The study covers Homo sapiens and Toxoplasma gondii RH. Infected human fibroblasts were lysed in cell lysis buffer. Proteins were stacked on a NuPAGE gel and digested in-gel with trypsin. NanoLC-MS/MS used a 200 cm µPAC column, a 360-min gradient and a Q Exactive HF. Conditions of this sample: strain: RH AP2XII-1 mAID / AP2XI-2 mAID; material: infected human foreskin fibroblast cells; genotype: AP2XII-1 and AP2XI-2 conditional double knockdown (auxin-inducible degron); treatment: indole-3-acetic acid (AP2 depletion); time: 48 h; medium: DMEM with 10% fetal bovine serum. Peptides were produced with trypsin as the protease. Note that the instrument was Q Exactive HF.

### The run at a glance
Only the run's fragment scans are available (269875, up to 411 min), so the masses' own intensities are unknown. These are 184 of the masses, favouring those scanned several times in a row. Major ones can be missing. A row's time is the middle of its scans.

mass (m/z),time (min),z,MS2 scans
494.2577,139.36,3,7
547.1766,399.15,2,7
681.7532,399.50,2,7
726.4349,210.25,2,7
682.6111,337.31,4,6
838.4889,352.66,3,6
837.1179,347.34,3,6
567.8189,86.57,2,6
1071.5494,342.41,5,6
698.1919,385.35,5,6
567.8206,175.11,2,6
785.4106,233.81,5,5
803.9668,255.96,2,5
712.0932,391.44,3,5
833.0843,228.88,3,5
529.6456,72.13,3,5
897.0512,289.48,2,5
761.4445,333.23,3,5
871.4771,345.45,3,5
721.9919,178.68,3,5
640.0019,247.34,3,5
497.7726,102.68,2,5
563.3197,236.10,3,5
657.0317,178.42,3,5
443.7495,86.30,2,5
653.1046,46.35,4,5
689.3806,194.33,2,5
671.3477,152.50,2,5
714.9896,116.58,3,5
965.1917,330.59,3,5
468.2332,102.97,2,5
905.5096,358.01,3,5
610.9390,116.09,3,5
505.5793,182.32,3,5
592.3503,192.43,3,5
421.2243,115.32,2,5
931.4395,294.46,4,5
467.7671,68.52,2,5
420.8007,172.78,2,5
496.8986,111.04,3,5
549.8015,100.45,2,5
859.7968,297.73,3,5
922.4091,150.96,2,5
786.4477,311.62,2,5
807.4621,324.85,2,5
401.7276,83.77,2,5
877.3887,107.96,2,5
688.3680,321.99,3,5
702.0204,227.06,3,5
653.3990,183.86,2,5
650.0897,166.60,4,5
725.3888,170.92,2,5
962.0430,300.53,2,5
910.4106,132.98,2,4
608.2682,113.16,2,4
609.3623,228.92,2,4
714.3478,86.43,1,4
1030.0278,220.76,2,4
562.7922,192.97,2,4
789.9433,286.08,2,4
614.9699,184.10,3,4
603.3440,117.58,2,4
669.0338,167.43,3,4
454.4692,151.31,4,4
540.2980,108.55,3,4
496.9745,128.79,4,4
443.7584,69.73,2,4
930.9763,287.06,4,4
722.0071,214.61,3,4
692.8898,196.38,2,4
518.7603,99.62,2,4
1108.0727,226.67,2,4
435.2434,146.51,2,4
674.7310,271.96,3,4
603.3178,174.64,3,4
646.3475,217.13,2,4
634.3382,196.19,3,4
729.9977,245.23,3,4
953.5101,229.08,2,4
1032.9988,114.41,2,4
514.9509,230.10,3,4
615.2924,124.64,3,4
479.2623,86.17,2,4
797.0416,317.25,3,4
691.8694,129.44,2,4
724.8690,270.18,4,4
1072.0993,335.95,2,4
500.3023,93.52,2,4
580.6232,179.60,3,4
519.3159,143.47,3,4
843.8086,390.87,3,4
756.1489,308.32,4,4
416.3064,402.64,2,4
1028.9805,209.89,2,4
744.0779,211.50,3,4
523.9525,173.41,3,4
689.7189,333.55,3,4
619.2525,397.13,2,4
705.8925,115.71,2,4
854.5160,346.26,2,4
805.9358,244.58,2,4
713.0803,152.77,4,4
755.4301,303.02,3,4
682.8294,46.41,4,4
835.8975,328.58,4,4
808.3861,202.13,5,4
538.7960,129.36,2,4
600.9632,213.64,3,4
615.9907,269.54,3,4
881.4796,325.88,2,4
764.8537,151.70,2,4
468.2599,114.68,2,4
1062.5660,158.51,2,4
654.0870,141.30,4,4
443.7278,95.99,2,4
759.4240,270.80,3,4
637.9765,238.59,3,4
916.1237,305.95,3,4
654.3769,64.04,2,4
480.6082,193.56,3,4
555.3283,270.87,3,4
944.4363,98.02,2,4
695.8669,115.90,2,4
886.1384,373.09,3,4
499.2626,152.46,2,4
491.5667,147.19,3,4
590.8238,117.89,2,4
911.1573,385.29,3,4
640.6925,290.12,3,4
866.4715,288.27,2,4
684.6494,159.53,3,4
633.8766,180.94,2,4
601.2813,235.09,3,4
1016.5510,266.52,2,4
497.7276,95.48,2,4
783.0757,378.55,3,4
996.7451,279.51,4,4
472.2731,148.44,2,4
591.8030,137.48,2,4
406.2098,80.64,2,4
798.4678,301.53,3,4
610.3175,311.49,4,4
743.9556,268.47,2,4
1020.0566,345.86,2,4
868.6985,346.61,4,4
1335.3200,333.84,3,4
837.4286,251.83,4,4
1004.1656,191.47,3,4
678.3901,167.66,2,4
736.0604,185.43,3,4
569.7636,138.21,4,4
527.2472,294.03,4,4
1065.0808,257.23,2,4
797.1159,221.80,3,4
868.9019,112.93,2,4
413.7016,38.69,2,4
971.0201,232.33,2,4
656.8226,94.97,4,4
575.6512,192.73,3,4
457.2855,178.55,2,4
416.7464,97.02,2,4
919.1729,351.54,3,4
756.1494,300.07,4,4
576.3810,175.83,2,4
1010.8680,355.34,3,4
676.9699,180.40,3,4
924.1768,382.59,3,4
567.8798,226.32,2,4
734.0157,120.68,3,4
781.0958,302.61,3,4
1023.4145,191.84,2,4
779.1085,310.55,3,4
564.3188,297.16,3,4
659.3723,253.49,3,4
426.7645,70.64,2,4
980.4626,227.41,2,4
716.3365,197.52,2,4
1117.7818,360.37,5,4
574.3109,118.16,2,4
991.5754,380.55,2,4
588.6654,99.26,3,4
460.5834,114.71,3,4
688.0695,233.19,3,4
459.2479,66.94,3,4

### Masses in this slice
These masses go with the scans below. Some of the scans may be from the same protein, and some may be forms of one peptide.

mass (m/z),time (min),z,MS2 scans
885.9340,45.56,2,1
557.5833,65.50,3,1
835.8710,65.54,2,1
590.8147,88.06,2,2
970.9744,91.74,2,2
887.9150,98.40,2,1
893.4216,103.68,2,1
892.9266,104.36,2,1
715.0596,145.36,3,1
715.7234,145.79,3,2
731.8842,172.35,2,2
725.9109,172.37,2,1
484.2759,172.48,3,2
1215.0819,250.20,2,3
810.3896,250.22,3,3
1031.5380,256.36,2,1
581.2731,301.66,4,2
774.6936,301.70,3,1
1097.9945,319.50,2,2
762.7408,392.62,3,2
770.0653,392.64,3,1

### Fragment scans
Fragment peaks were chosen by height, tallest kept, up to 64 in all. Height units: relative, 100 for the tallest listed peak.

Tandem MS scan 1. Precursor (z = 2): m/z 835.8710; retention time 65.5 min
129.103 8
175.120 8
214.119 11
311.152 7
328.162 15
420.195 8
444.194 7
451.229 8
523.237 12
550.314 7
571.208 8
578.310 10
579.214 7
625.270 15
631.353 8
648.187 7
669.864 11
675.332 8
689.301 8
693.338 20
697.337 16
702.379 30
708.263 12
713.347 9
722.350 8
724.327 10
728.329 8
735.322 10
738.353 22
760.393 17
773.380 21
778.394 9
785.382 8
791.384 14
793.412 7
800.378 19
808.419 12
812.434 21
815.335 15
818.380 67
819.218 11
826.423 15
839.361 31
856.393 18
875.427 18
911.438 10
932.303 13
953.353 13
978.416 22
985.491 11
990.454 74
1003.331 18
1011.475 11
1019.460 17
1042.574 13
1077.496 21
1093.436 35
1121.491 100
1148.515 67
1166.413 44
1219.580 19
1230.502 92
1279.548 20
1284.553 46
Peak annotations: 523.237 y4 | 815.335 y6 | 978.416 y7 | 1093.436 y8 | 1230.502 y9 | 214.119 b2 | 328.162 b3 | 578.310 b5 | 693.338 b6 | 856.393 b7 | 1019.460 b8 | 1148.515 b9 | 1279.548 b10 | 129.103 y1-18 | 675.332 b6-18 | 839.361 b7-17 | 420.195 b7-17^2 | 550.314 a5 | 571.208 int DYYE
Proposed peptide: VNNIHDYYEMNMK - very high, 99%
Protein: Translation initiation factor eIF2B subunit gamma (BN1205_038040, A0A125YNU4, Toxoplasma gondii)

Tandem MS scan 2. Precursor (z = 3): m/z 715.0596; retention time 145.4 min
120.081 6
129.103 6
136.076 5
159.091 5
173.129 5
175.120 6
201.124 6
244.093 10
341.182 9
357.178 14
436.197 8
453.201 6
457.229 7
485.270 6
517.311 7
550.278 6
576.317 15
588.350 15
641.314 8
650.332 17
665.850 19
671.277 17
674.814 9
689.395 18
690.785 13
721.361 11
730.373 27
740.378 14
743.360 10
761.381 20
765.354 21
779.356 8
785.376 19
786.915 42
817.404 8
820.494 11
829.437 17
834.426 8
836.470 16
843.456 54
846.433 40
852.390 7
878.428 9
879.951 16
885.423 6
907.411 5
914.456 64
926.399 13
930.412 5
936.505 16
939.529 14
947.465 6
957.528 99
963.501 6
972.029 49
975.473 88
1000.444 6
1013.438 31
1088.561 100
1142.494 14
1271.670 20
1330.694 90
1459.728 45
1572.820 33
Peak annotations: 175.120 y1 | 517.311 y4 | 588.350 y5 | 846.433 y7 | 975.473 y8 | 1088.561 y9 | 1330.694 y12 | 665.850 y12^2 | 1459.728 y13 | 730.373 y13^2 | 1572.820 y14 | 786.915 y14^2 | 843.456 y15^2 | 936.505 y17^2 | 972.029 y18^2 | 201.124 b2 | 721.361 y13-18^2 | 963.501 y18-17^2 | 341.182 b4-18 | 173.129 a2 | 244.093 int EGG | 357.178 int LEGG
Proposed peptide: VTASVLLEGGKIEEEATIQR - very high, 99%
Protein: Translation initiation factor eIF2B subunit gamma (BN1205_038040, A0A125YNU4, Toxoplasma gondii)

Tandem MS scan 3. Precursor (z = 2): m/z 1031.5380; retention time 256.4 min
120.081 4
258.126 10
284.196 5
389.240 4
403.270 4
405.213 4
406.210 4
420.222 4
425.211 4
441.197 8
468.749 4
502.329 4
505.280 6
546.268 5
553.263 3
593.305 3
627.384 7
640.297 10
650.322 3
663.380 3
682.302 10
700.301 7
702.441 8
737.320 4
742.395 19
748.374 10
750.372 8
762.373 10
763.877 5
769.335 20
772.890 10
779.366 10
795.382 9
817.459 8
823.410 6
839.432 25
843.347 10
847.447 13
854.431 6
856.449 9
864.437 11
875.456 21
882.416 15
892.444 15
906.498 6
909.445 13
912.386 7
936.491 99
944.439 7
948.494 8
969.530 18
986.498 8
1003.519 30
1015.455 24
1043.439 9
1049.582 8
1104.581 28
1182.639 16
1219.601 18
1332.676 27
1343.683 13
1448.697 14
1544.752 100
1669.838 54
Peak annotations: 389.240 y3 | 502.329 y4 | 702.441 y6 | 817.459 y7 | 1003.519 y9 | 1104.581 y10 | 1219.601 y11 | 1332.676 y12 | 1544.752 y14 | 772.890 y14^2 | 284.196 b3 | 986.498 y9-17 | 763.877 y14-18^2 | 405.213 int GLFS | 441.197 int PDLD | 120.081 immonium F
Proposed peptide: LGLFSPDLDTGEDSLLLEK - very high, 99%
Protein: Phosphotransferase enzyme family protein (TGRH88_012480, A0A7J6KCS4, Toxoplasma gondii)

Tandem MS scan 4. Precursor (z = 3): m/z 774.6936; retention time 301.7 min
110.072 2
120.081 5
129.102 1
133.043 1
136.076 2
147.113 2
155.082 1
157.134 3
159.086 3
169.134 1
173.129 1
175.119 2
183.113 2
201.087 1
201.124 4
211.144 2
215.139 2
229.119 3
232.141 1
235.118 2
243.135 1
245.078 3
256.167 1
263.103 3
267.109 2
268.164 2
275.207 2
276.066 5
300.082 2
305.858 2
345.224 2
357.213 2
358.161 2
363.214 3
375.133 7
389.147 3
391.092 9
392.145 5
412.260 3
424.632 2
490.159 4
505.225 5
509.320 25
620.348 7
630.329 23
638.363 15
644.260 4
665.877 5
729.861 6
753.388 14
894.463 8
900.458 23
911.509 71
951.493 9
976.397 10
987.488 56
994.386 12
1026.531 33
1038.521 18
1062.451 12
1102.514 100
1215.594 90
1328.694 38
Peak annotations: 147.113 y1 | 275.207 y2 | 412.260 y3 | 509.320 y4 | 638.363 y5 | 753.388 y6 | 900.458 y7 | 987.488 y8 | 1102.514 y9 | 1215.594 y10 | 1328.694 y11 | 229.119 b2 | 389.147 b3 | 994.386 b8 | 129.102 y1-18 | 620.348 y5-18 | 201.124 a2 | 215.139 int EL-28 | 235.118 int PH | 243.135 int EL | 245.078 int DE | 263.103 int FD | 276.066 int DC(cam) | 358.161 int DEL | 363.214 int PHK | 375.133 int C(cam)DV | 391.092 int DC(cam)D | 392.145 int FDE | 490.159 int DC(cam)DV | 110.072 immonium H | 120.081 immonium F | 133.043 immonium C(cam)
Proposed peptide: LDC(cam)DVFDELLDSFDEPHKK - very high, 99%
Protein: Translation initiation factor eIF2B subunit gamma (BN1205_038040, A0A125YNU4, Toxoplasma gondii)

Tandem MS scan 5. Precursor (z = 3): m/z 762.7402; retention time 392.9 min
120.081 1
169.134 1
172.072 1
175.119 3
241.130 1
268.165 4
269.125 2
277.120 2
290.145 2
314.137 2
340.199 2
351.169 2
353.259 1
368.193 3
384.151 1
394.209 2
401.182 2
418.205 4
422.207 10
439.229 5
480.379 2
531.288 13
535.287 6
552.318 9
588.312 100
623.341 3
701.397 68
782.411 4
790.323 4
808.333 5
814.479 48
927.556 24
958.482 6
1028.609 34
Peak annotations: 175.119 y1 | 290.145 y2 | 418.205 y3 | 531.288 y4 | 588.312 y5 | 701.397 y6 | 814.479 y7 | 927.556 y8 | 1028.609 y9 | 172.072 b2 | 269.125 b3 | 368.193 b4 | 439.229 b5 | 552.318 b6 | 401.182 y3-17 | 351.169 b4-17 | 422.207 b5-17 | 535.287 b6-17 | 241.130 a3 | 340.199 a4 | 268.165 int PVA | 277.120 int FE | 120.081 immonium F
Proposed peptide: GNPVAIAFEETETLLLGIQDR - very high, 99%
Protein: Translation initiation factor eIF2B subunit gamma (BN1205_038040, A0A125YNU4, Toxoplasma gondii)

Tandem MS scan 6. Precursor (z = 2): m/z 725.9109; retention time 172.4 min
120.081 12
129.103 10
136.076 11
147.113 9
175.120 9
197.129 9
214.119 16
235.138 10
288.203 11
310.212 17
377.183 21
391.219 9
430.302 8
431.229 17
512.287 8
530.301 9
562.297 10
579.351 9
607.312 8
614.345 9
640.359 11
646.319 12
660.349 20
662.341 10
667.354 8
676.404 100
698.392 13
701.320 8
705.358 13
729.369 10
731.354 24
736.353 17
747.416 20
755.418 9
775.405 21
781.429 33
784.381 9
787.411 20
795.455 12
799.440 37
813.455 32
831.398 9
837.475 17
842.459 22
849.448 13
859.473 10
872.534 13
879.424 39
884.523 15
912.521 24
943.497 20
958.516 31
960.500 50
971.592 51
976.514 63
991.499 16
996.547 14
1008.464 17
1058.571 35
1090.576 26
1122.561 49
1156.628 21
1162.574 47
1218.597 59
Peak annotations: 147.113 y1 | 579.351 y5 | 676.404 y6 | 813.455 y7 | 976.514 y8 | 562.297 y9^2 | 775.405 b6 | 1058.571 b9 | 129.103 y1-18 | 795.455 y7-18 | 958.516 y8-18 | 660.349 y11-18^2 | 197.129 b2-18 | 310.212 b3-18 | 747.416 a6 | 431.229 int PSVF | 120.081 immonium F | 136.076 immonium Y
Proposed peptide: LTLFYHPSVFVK - very high, 99%
Protein: Translation initiation factor eIF2B subunit gamma (BN1205_038040, A0A125YNU4, Toxoplasma gondii)

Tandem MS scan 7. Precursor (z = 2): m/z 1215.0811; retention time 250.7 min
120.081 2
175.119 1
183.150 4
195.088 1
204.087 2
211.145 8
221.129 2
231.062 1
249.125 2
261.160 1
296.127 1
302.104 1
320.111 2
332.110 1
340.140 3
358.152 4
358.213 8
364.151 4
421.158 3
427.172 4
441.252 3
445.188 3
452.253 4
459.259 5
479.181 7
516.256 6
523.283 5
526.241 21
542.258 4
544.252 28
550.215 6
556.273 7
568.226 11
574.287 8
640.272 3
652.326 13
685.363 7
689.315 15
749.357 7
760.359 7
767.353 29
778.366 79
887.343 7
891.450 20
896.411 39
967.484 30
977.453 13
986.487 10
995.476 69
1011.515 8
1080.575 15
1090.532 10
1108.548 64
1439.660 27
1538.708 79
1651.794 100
Peak annotations: 320.111 y3 | 421.158 y4 | 568.226 y5 | 778.366 y7 | 891.450 y8 | 195.088 b2 | 358.152 b3 | 445.188 b4 | 544.252 b5 | 896.411 b9 | 995.476 b10 | 1439.660 b14 | 1538.708 b15 | 1651.794 b16 | 302.104 y3-18 | 550.215 y5-18 | 760.359 y7-18 | 340.140 b3-18 | 427.172 b4-18 | 526.241 b5-18 | 516.256 a5 | 183.150 int LP-28 | 211.145 int LP | 221.129 int FT-28 | 231.062 int DD | 249.125 int FT | 261.160 int LF | 332.110 int TDD | 358.213 int PLF | 364.151 int FTD | 452.253 int PPGTV | 459.259 int PLFT | 479.181 int FTDD | 574.287 int PLFTD | 689.315 int PLFTDD | 120.081 immonium F
Proposed peptide: HGYSVPPGTVAEDEVLPLFTDDA - very high, 99%
Protein: Translation initiation factor eIF2B subunit gamma (BN1205_038040, A0A125YNU4, Toxoplasma gondii)

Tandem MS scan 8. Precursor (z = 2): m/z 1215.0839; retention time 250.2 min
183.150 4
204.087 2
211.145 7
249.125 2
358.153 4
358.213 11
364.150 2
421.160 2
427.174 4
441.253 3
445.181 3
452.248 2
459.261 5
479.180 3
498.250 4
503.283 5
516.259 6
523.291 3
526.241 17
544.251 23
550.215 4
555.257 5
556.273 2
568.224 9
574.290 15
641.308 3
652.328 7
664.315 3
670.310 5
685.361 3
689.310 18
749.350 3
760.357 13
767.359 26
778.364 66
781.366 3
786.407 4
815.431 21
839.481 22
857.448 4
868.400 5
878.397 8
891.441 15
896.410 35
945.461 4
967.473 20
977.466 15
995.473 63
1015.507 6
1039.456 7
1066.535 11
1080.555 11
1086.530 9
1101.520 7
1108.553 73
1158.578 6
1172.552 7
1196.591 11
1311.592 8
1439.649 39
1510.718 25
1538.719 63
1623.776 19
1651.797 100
The same precursor as scan 7. The peaks in common include that scan's b9, b14, b15, b16, y4, y5, y7 and y8.
Peak annotations: 421.160 y4 | 568.224 y5 | 778.364 y7 | 891.441 y8 | 358.153 b3 | 445.181 b4 | 544.251 b5 | 641.308 b6 | 896.410 b9 | 1066.535 b11 | 1439.649 b14 | 1538.719 b15 | 1651.797 b16 | 550.215 y5-18 | 760.357 y7-18 | 427.174 b4-18 | 526.241 b5-18 | 977.466 b10-18 | 516.259 a5 | 1510.718 a15 | 183.150 int LP-28 | 211.145 int LP | 249.125 int FT | 358.213 int PLF | 364.150 int FTD | 452.248 int PPGTV | 459.261 int PLFT | 479.180 int FTDD | 523.291 int PPGTVA | 574.290 int PLFTD
Proposed peptide: HGYSVPPGTVAEDEVLPLFTDDA - very high, 99%
Protein: Translation initiation factor eIF2B subunit gamma (BN1205_038040, A0A125YNU4, Toxoplasma gondii)

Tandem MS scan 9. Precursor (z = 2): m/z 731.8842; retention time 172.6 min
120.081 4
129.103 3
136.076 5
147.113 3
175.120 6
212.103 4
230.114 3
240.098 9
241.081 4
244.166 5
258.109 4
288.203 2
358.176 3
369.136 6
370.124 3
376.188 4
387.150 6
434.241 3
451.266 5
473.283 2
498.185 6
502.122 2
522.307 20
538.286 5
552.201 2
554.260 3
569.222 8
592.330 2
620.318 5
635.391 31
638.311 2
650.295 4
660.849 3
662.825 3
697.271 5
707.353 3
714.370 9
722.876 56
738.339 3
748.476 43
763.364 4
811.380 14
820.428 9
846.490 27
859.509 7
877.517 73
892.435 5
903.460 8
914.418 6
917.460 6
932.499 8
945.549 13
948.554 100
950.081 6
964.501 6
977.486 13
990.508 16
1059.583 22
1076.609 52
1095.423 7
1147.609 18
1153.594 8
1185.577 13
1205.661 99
Peak annotations: 175.120 y1 | 288.203 y2 | 451.266 y3 | 522.307 y4 | 635.391 y5 | 748.476 y6 | 877.517 y7 | 948.554 y8 | 1076.609 y9 | 1205.661 y10 | 258.109 b2 | 387.150 b3 | 434.241 y3-17 | 859.509 y7-18 | 1059.583 y9-17 | 240.098 b2-18 | 241.081 b2-17 | 369.136 b3-18 | 370.124 b3-17 | 498.185 b4-17 | 569.222 b5-17 | 697.271 b6-18 | 230.114 a2 | 722.876 parent-18^2 | 136.076 immonium Y
Proposed peptide: QEEQAEILAYLR - very high, 99%
Protein: Translation initiation factor eIF2B subunit gamma (BN1205_038040, A0A125YNU4, Toxoplasma gondii)

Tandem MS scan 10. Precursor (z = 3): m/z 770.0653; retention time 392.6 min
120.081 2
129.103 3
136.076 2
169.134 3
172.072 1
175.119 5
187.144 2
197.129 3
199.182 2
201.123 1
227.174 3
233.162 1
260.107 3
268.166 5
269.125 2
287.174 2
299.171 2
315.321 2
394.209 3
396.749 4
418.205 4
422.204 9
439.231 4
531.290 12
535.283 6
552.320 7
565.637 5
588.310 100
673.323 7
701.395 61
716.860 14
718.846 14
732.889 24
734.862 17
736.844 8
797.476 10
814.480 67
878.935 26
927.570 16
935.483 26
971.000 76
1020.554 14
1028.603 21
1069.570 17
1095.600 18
Against scan 5, the neutral mass is about 21.98 Da heavier. The peaks in common include scan 5's y1, y3, y4, y5, y6, y7, y8 and y9.
Peak annotations: 175.119 y1 | 418.205 y3 | 531.290 y4 | 588.310 y5 | 701.395 y6 | 814.480 y7 | 927.570 y8 | 1028.603 y9 | 878.935 y15^2 | 935.483 y16^2 | 971.000 y17^2 | 172.072 b2 | 269.125 b3 | 439.231 b5 | 552.320 b6 | 422.204 b5-17 | 535.283 b6-17 | 169.134 int PV-28 | 197.129 int PV | 199.182 int LL-28 | 227.174 int LL | 268.166 int PVA | 299.171 int GIQ | 120.081 immonium F
Proposed peptide: GNPVAIAFEETETLLLGIQDR with a sodium ion in place of a proton (+21.982 Da); the site is not settled - high, 90%
Protein: Translation initiation factor eIF2B subunit gamma (BN1205_038040, A0A125YNU4, Toxoplasma gondii)

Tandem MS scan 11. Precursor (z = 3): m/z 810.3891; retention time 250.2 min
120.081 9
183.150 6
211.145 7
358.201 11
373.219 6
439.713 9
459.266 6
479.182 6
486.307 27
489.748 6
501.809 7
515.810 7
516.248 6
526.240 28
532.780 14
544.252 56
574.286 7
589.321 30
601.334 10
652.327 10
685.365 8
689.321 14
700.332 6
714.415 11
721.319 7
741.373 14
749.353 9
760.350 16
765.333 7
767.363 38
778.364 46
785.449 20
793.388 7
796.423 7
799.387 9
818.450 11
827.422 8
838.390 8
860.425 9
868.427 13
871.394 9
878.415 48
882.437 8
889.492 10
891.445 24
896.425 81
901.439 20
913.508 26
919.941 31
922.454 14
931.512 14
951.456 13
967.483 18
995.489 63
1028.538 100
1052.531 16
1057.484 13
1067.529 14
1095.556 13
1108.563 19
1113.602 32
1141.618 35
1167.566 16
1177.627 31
Same neutral mass as scan 7, in a different charge state. Recurring here: scan 7's b5, b9, b10, y7 and y8.
Peak annotations: 778.364 y7 | 891.445 y8 | 544.252 b5 | 896.425 b9 | 995.489 b10 | 760.350 y7-18 | 526.240 b5-18 | 878.415 b9-18 | 439.713 b9-18^2 | 922.454 b18-18^2 | 868.427 a9 | 574.286 int PLFTD | 120.081 immonium F
Proposed peptide: HGYSVPPGTVAEDEVLPLFTDDA - low, 60%
Protein: Translation initiation factor eIF2B subunit gamma (BN1205_038040, A0A125YNU4, Toxoplasma gondii), if the peptide is right

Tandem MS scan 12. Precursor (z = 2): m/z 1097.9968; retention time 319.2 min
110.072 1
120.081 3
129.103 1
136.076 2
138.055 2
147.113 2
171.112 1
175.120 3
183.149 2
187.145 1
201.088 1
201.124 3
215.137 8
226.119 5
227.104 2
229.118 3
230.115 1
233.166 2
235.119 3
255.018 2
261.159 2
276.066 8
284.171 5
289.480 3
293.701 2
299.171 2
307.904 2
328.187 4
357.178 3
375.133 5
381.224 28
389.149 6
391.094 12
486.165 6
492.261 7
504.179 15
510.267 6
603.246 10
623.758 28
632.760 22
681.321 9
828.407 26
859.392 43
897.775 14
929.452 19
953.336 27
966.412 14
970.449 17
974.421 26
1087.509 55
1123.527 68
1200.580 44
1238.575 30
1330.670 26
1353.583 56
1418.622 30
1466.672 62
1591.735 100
Peak annotations: 147.113 y1 | 284.171 y2 | 381.224 y3 | 510.267 y4 | 859.392 y7 | 974.421 y8 | 1087.509 y9 | 1200.580 y10 | 1591.735 y13 | 229.118 b2 | 389.149 b3 | 504.179 b4 | 603.246 b5 | 129.103 y1-18 | 492.261 y4-18 | 486.165 b4-18 | 201.124 a2 | 227.104 int EP | 235.119 int PH | 276.066 int DC(cam) | 375.133 int C(cam)DV | 391.094 int DC(cam)D | 110.072 immonium H | 120.081 immonium F
Proposed peptide: LDC(cam)DVFDELLDSFDEPHK via the M+1 peak - very high, 99%
Protein: Translation initiation factor eIF2B subunit gamma (BN1205_038040, A0A125YNU4, Toxoplasma gondii)

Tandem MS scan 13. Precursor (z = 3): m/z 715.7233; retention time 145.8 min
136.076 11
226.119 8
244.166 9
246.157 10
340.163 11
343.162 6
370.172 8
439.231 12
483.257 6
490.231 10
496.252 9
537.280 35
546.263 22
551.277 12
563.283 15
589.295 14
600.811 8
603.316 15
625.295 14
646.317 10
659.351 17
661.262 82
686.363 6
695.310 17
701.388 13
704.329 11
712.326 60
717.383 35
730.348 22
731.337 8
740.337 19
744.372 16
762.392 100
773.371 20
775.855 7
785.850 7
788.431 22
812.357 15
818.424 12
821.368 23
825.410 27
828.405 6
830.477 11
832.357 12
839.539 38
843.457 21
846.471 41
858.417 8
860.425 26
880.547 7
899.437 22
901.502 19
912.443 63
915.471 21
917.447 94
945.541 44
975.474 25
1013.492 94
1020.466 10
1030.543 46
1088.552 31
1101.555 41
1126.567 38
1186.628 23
Peak annotations: 717.383 y6 | 975.474 y8 | 1088.552 y9 | 843.457 y15^2 | 828.405 y7-18 | 244.166 a3
Proposed peptide: VTASVLLEGGKIEEEATIQR via the M+2 peak - low, 60%
Protein: Translation initiation factor eIF2B subunit gamma (BN1205_038040, A0A125YNU4, Toxoplasma gondii), if the peptide is right

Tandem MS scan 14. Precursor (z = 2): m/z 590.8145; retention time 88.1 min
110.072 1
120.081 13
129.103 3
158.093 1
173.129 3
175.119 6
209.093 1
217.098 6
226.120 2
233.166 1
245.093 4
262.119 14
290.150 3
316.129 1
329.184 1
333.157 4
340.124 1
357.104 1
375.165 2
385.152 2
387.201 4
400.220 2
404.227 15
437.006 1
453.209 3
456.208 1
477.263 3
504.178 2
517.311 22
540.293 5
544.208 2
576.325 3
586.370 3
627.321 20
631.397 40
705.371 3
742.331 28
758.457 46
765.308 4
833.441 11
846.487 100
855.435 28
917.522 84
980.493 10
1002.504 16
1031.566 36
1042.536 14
Peak annotations: 477.263 y5 | 576.325 y6 | 705.371 y7 | 833.441 y9 | 980.493 y10 | 387.201 b4-18 | 173.129 a2 | 120.081 immonium F
Proposed peptide: SIFGAEVSVGSK - high, 90%
Protein: Translation initiation factor eIF2B subunit gamma (BN1205_038040, A0A125YNU4, Toxoplasma gondii)

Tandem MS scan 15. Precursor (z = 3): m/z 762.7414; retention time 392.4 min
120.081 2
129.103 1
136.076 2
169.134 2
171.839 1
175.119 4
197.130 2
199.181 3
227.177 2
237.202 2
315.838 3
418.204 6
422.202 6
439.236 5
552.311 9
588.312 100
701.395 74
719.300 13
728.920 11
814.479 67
Same precursor as scan 5. Recurring here: that scan's b5, b6, y1, y3, y5, y6 and y7.
Peak annotations: 175.119 y1 | 418.204 y3 | 588.312 y5 | 701.395 y6 | 814.479 y7 | 439.236 b5 | 552.311 b6 | 422.202 b5-17 | 169.134 int PV-28 | 197.130 int PV | 199.181 int LL-28 | 227.177 int LL | 120.081 immonium F
Proposed peptide: GNPVAIAFEETETLLLGIQDR - high, 90%
Protein: Translation initiation factor eIF2B subunit gamma (BN1205_038040, A0A125YNU4, Toxoplasma gondii)

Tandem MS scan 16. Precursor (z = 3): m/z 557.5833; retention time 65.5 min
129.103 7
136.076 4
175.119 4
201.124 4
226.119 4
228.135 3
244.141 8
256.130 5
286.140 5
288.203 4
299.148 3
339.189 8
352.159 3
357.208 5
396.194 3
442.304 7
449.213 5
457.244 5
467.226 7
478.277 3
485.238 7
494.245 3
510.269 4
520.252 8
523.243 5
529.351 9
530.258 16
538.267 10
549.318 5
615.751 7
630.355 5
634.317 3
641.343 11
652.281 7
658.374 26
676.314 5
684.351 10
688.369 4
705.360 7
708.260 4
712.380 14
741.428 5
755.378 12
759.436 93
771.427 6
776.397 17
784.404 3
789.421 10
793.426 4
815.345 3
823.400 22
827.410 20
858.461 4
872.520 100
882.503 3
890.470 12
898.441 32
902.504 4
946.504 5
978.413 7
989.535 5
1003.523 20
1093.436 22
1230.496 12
The same neutral mass as scan 1, in a different charge state and at about the same time. Shared peaks include that scan's y4, y6, y7, y8 and y9.
Peak annotations: 523.243 y4 | 652.281 y5 | 815.345 y6 | 978.413 y7 | 1093.436 y8 | 1230.496 y9 | 615.751 y9^2 | 129.103 y1-18 | 136.076 immonium Y
Proposed peptide: VNNIHDYYEMNMK - high, 90%
Protein: Translation initiation factor eIF2B subunit gamma (BN1205_038040, A0A125YNU4, Toxoplasma gondii)
Likely co-fragmented peptide: SEADAYVFGR, 2+, precursor 557.76. Ions: 175.119 y1 | 478.277 y4 | 641.343 y5 | 712.380 y6 | 827.410 y7 | 898.441 y8

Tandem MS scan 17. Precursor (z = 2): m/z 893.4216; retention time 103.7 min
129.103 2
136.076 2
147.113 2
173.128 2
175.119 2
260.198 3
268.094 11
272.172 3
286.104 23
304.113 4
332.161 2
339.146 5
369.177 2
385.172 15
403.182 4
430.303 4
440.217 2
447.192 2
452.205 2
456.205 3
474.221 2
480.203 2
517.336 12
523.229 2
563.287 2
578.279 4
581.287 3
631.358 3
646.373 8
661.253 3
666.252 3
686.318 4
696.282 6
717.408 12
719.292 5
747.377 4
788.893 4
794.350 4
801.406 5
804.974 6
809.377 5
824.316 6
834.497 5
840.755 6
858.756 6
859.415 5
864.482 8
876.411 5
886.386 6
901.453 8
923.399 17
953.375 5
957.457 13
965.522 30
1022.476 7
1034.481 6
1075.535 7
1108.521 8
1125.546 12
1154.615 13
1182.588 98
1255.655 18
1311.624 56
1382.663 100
Peak annotations: 147.113 y1 | 260.198 y2 | 430.303 y4 | 517.336 y5 | 646.373 y6 | 717.408 y7 | 864.482 y8 | 965.522 y9 | 1125.546 y10 | 563.287 y10^2 | 1182.588 y11 | 1311.624 y12 | 1382.663 y13 | 304.113 b3 | 403.182 b4 | 474.221 b5 | 129.103 y1-18 | 1108.521 y10-17 | 286.104 b3-18 | 385.172 b4-18 | 456.205 b5-18
Proposed peptide: DSTVAEGC(cam)TFAESAVIK via the M+1 peak - very high, 99%
Protein: Translation initiation factor eIF2B subunit gamma (BN1205_038040, A0A125YNU4, Toxoplasma gondii)

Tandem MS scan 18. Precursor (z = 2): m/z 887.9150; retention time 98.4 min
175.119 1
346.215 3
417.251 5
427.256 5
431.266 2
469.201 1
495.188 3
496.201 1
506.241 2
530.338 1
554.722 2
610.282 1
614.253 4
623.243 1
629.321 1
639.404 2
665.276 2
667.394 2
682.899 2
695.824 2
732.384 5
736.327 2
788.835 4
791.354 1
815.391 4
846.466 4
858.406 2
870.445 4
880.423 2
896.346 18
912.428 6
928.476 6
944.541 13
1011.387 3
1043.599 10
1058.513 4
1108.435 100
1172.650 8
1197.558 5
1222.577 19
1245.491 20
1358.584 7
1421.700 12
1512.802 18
Peak annotations: 175.119 y1 | 495.188 y3 | 665.276 y5 | 736.327 y6 | 896.346 y7 | 1011.387 y8 | 1108.435 y9 | 554.722 y9^2 | 1245.491 y10 | 623.243 y10^2 | 1358.584 y11 | 788.835 y13^2 | 346.215 b3 | 417.251 b4 | 530.338 b5 | 667.394 b6 | 614.253 y10-18^2 | 639.404 a6 | 431.266 int VFAL
Proposed peptide: VVFALHPDC(cam)AGIC(cam)C(cam)R - very high, 99%
Protein: Translation initiation factor eIF2B subunit gamma (BN1205_038040, A0A125YNU4, Toxoplasma gondii)

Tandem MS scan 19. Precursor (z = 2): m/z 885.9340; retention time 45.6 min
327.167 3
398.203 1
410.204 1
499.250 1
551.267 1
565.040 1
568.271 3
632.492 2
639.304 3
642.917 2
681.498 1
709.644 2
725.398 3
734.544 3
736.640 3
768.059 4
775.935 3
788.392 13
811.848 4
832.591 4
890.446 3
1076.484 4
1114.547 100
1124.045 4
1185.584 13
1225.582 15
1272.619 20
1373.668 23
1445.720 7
Peak annotations: 788.392 y8 | 1114.547 y11 | 1185.584 y12 | 1272.619 y13 | 1373.668 y14 | 327.167 b4 | 398.203 b5 | 499.250 b6 | 568.271 b7-18 | 639.304 b8-18
Proposed peptide: APSAATSAPQTPAGSTEAR - high, 90%
Protein: Translation initiation factor eIF2B subunit gamma (BN1205_038040, A0A125YNU4, Toxoplasma gondii)

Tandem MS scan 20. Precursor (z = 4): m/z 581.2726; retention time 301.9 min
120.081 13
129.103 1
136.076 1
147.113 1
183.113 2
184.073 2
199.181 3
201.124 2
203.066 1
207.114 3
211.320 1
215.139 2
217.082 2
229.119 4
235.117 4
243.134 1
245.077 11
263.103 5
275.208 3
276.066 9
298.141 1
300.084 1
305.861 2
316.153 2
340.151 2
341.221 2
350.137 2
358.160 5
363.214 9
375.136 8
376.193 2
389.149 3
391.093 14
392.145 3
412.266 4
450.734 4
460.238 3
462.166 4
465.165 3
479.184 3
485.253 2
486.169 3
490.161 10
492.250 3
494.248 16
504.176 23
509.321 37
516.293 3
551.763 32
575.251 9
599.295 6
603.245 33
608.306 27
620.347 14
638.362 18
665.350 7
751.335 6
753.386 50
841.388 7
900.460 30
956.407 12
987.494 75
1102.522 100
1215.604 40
The same neutral mass as scan 4, in a different charge state and at about the same time. Shared peaks include scan 4's y3, y4, y5, y6, y7, y8, y9 and y10.
Peak annotations: 147.113 y1 | 275.208 y2 | 412.266 y3 | 509.321 y4 | 638.362 y5 | 753.386 y6 | 900.460 y7 | 450.734 y7^2 | 987.494 y8 | 494.248 y8^2 | 1102.522 y9 | 551.763 y9^2 | 1215.604 y10 | 608.306 y10^2 | 229.119 b2 | 389.149 b3 | 504.176 b4 | 603.245 b5 | 129.103 y1-18 | 620.347 y5-18 | 599.295 y10-18^2 | 486.169 b4-18 | 201.124 a2 | 575.251 a5 | 203.066 int DS | 215.139 int EL-28 | 217.082 int DE-28 | 243.134 int EL | 245.077 int DE | 263.103 int FD | 276.066 int DC(cam) | 298.141 int LDS-18 | 316.153 int LDS | 340.151 int DEL-18 | 350.137 int DSF | 358.160 int DEL | 363.214 int PHK | 375.136 int C(cam)DV | 391.093 int DC(cam)D | 392.145 int FDE | 465.165 int DSFD | 490.161 int DC(cam)DV | 120.081 immonium F
Proposed peptide: LDC(cam)DVFDELLDSFDEPHKK - very high, 99%
Protein: Translation initiation factor eIF2B subunit gamma (BN1205_038040, A0A125YNU4, Toxoplasma gondii)

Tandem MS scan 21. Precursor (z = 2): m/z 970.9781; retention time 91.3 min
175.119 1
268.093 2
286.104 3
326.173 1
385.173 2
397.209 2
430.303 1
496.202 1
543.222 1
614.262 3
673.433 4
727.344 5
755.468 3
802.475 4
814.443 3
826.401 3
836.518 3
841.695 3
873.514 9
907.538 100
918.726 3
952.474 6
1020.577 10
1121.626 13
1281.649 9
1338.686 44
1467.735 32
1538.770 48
Peak annotations: 175.119 y1 | 673.433 y6 | 802.475 y7 | 873.514 y8 | 1020.577 y9 | 1121.626 y10 | 1281.649 y11 | 1338.686 y12 | 1467.735 y13 | 1538.770 y14 | 286.104 b3-18 | 385.173 b4-18
Proposed peptide: DSTVAEGC(cam)TFAESAVIKR - very high, 99%
Protein: Translation initiation factor eIF2B subunit gamma (BN1205_038040, A0A125YNU4, Toxoplasma gondii)

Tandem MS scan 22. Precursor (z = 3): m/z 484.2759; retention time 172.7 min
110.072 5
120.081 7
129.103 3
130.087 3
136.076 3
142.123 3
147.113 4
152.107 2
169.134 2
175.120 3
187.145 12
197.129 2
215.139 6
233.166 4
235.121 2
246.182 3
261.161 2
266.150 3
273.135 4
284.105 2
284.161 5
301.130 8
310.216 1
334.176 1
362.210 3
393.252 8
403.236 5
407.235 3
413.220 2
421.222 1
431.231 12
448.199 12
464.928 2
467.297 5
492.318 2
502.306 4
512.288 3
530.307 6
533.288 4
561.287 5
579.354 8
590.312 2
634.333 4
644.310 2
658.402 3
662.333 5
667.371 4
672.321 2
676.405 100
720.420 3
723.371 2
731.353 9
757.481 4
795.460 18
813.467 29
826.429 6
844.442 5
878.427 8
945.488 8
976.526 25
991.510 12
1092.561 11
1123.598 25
Same neutral mass as scan 6, at another charge and at about the same time. The peaks in common include scan 6's y1, y5, y6, y7 and y8.
Peak annotations: 147.113 y1 | 246.182 y2 | 393.252 y3 | 197.129 y3^2 | 492.318 y4 | 579.354 y5 | 676.405 y6 | 813.467 y7 | 407.235 y7^2 | 976.526 y8 | 1123.598 y9 | 215.139 b2 | 129.103 y1-18 | 130.087 y1-17 | 795.460 y7-18 | 310.216 b3-18 | 187.145 a2 | 233.166 int LF-28 | 235.121 int HP | 261.161 int LF | 266.150 int PSV-18 | 273.135 int YH-28 | 284.161 int PSV | 301.130 int YH | 334.176 int SVF | 362.210 int TLF | 421.222 int HPSV | 431.231 int PSVF | 448.199 int FYH | 561.287 int LFYH | 110.072 immonium H | 120.081 immonium F | 136.076 immonium Y
Proposed peptide: LTLFYHPSVFVK - very high, 99%
Protein: Translation initiation factor eIF2B subunit gamma (BN1205_038040, A0A125YNU4, Toxoplasma gondii)

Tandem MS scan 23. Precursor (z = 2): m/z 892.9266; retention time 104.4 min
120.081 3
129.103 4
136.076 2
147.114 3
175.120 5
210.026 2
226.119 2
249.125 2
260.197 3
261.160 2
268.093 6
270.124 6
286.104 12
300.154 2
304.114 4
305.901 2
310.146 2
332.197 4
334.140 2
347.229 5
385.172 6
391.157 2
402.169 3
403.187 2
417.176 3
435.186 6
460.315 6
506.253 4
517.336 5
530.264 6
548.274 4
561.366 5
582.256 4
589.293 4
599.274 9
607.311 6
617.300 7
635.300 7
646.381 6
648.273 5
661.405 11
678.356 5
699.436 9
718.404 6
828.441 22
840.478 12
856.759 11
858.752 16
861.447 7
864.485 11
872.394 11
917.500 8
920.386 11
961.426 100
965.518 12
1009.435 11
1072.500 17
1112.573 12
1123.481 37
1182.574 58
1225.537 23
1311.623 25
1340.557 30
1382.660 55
Compared with scan 21, this peptide measures about 156.10 Da lighter. Moved by the same mass: that scan's y6 to 517.336 (y5 here), y7 to 646.381 (y6 here), y9 to 864.485 (y8 here), y10 to 965.518 (y9 here), y12 to 1182.574 (y11 here).
Peak annotations: 147.114 y1 | 260.197 y2 | 517.336 y5 | 646.381 y6 | 864.485 y8 | 965.518 y9 | 1182.574 y11 | 1311.623 y12 | 1382.660 y13 | 304.114 b3 | 403.187 b4 | 129.103 y1-18 | 286.104 b3-18 | 385.172 b4-18 | 300.154 int VAE | 435.186 int FAES | 120.081 immonium F
Proposed peptide: DSTVAEGC(cam)TFAESAVIK - very high, 99%
Protein: Translation initiation factor eIF2B subunit gamma (BN1205_038040, A0A125YNU4, Toxoplasma gondii)

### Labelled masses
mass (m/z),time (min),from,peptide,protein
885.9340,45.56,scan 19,APSAATSAPQTPAGSTEAR,Translation initiation factor eIF2B subunit gamma (A0A125YNU4)
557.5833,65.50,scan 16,VNNIHDYYEMNMK,Translation initiation factor eIF2B subunit gamma (A0A125YNU4)
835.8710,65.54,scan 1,VNNIHDYYEMNMK,Translation initiation factor eIF2B subunit gamma (A0A125YNU4)
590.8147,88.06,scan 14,SIFGAEVSVGSK,Translation initiation factor eIF2B subunit gamma (A0A125YNU4)
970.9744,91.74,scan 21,DSTVAEGC(cam)TFAESAVIKR,Translation initiation factor eIF2B subunit gamma (A0A125YNU4)
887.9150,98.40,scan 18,VVFALHPDC(cam)AGIC(cam)C(cam)R,Translation initiation factor eIF2B subunit gamma (A0A125YNU4)
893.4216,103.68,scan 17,DSTVAEGC(cam)TFAESAVIK via the M+1 peak,Translation initiation factor eIF2B subunit gamma (A0A125YNU4)
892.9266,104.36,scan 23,DSTVAEGC(cam)TFAESAVIK,Translation initiation factor eIF2B subunit gamma (A0A125YNU4)
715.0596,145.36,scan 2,VTASVLLEGGKIEEEATIQR,Translation initiation factor eIF2B subunit gamma (A0A125YNU4)
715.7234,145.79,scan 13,VTASVLLEGGKIEEEATIQR via the M+2 peak (uncertain),"Translation initiation factor eIF2B subunit gamma (A0A125YNU4), if the peptide is right"
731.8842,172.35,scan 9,QEEQAEILAYLR,Translation initiation factor eIF2B subunit gamma (A0A125YNU4)
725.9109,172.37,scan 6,LTLFYHPSVFVK,Translation initiation factor eIF2B subunit gamma (A0A125YNU4)
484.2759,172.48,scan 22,LTLFYHPSVFVK,Translation initiation factor eIF2B subunit gamma (A0A125YNU4)
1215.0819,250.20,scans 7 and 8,HGYSVPPGTVAEDEVLPLFTDDA,Translation initiation factor eIF2B subunit gamma (A0A125YNU4)
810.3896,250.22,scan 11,HGYSVPPGTVAEDEVLPLFTDDA (uncertain),"Translation initiation factor eIF2B subunit gamma (A0A125YNU4), if the peptide is right"
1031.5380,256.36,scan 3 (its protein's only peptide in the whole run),LGLFSPDLDTGEDSLLLEK,Phosphotransferase enzyme family protein (A0A7J6KCS4) (rests on one peptide)
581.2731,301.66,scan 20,LDC(cam)DVFDELLDSFDEPHKK,Translation initiation factor eIF2B subunit gamma (A0A125YNU4)
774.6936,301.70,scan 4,LDC(cam)DVFDELLDSFDEPHKK,Translation initiation factor eIF2B subunit gamma (A0A125YNU4)
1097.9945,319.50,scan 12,LDC(cam)DVFDELLDSFDEPHK via the M+1 peak,Translation initiation factor eIF2B subunit gamma (A0A125YNU4)
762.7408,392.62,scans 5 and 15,GNPVAIAFEETETLLLGIQDR,Translation initiation factor eIF2B subunit gamma (A0A125YNU4)
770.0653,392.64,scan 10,"GNPVAIAFEETETLLLGIQDR, carrying a sodium ion in place of a proton (+21.982 Da) at an undetermined site",Translation initiation factor eIF2B subunit gamma (A0A125YNU4)

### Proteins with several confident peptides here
- Scans 1, 2, 4, 5, 6, 7, 8, 9, 10, 12, 14, 15, 16, 17, 18, 19, 20, 21, 22 and 23: 13 peptides of Translation initiation factor eIF2B subunit gamma (BN1205_038040, A0A125YNU4, Toxoplasma gondii). These scans cover residues 2-20, 88-99, 224-244, 258-269, 325-343, 372-399, 430-459, 462-481 and 503-525 of its 525 residues. Scans 11 and 13 may belong here too.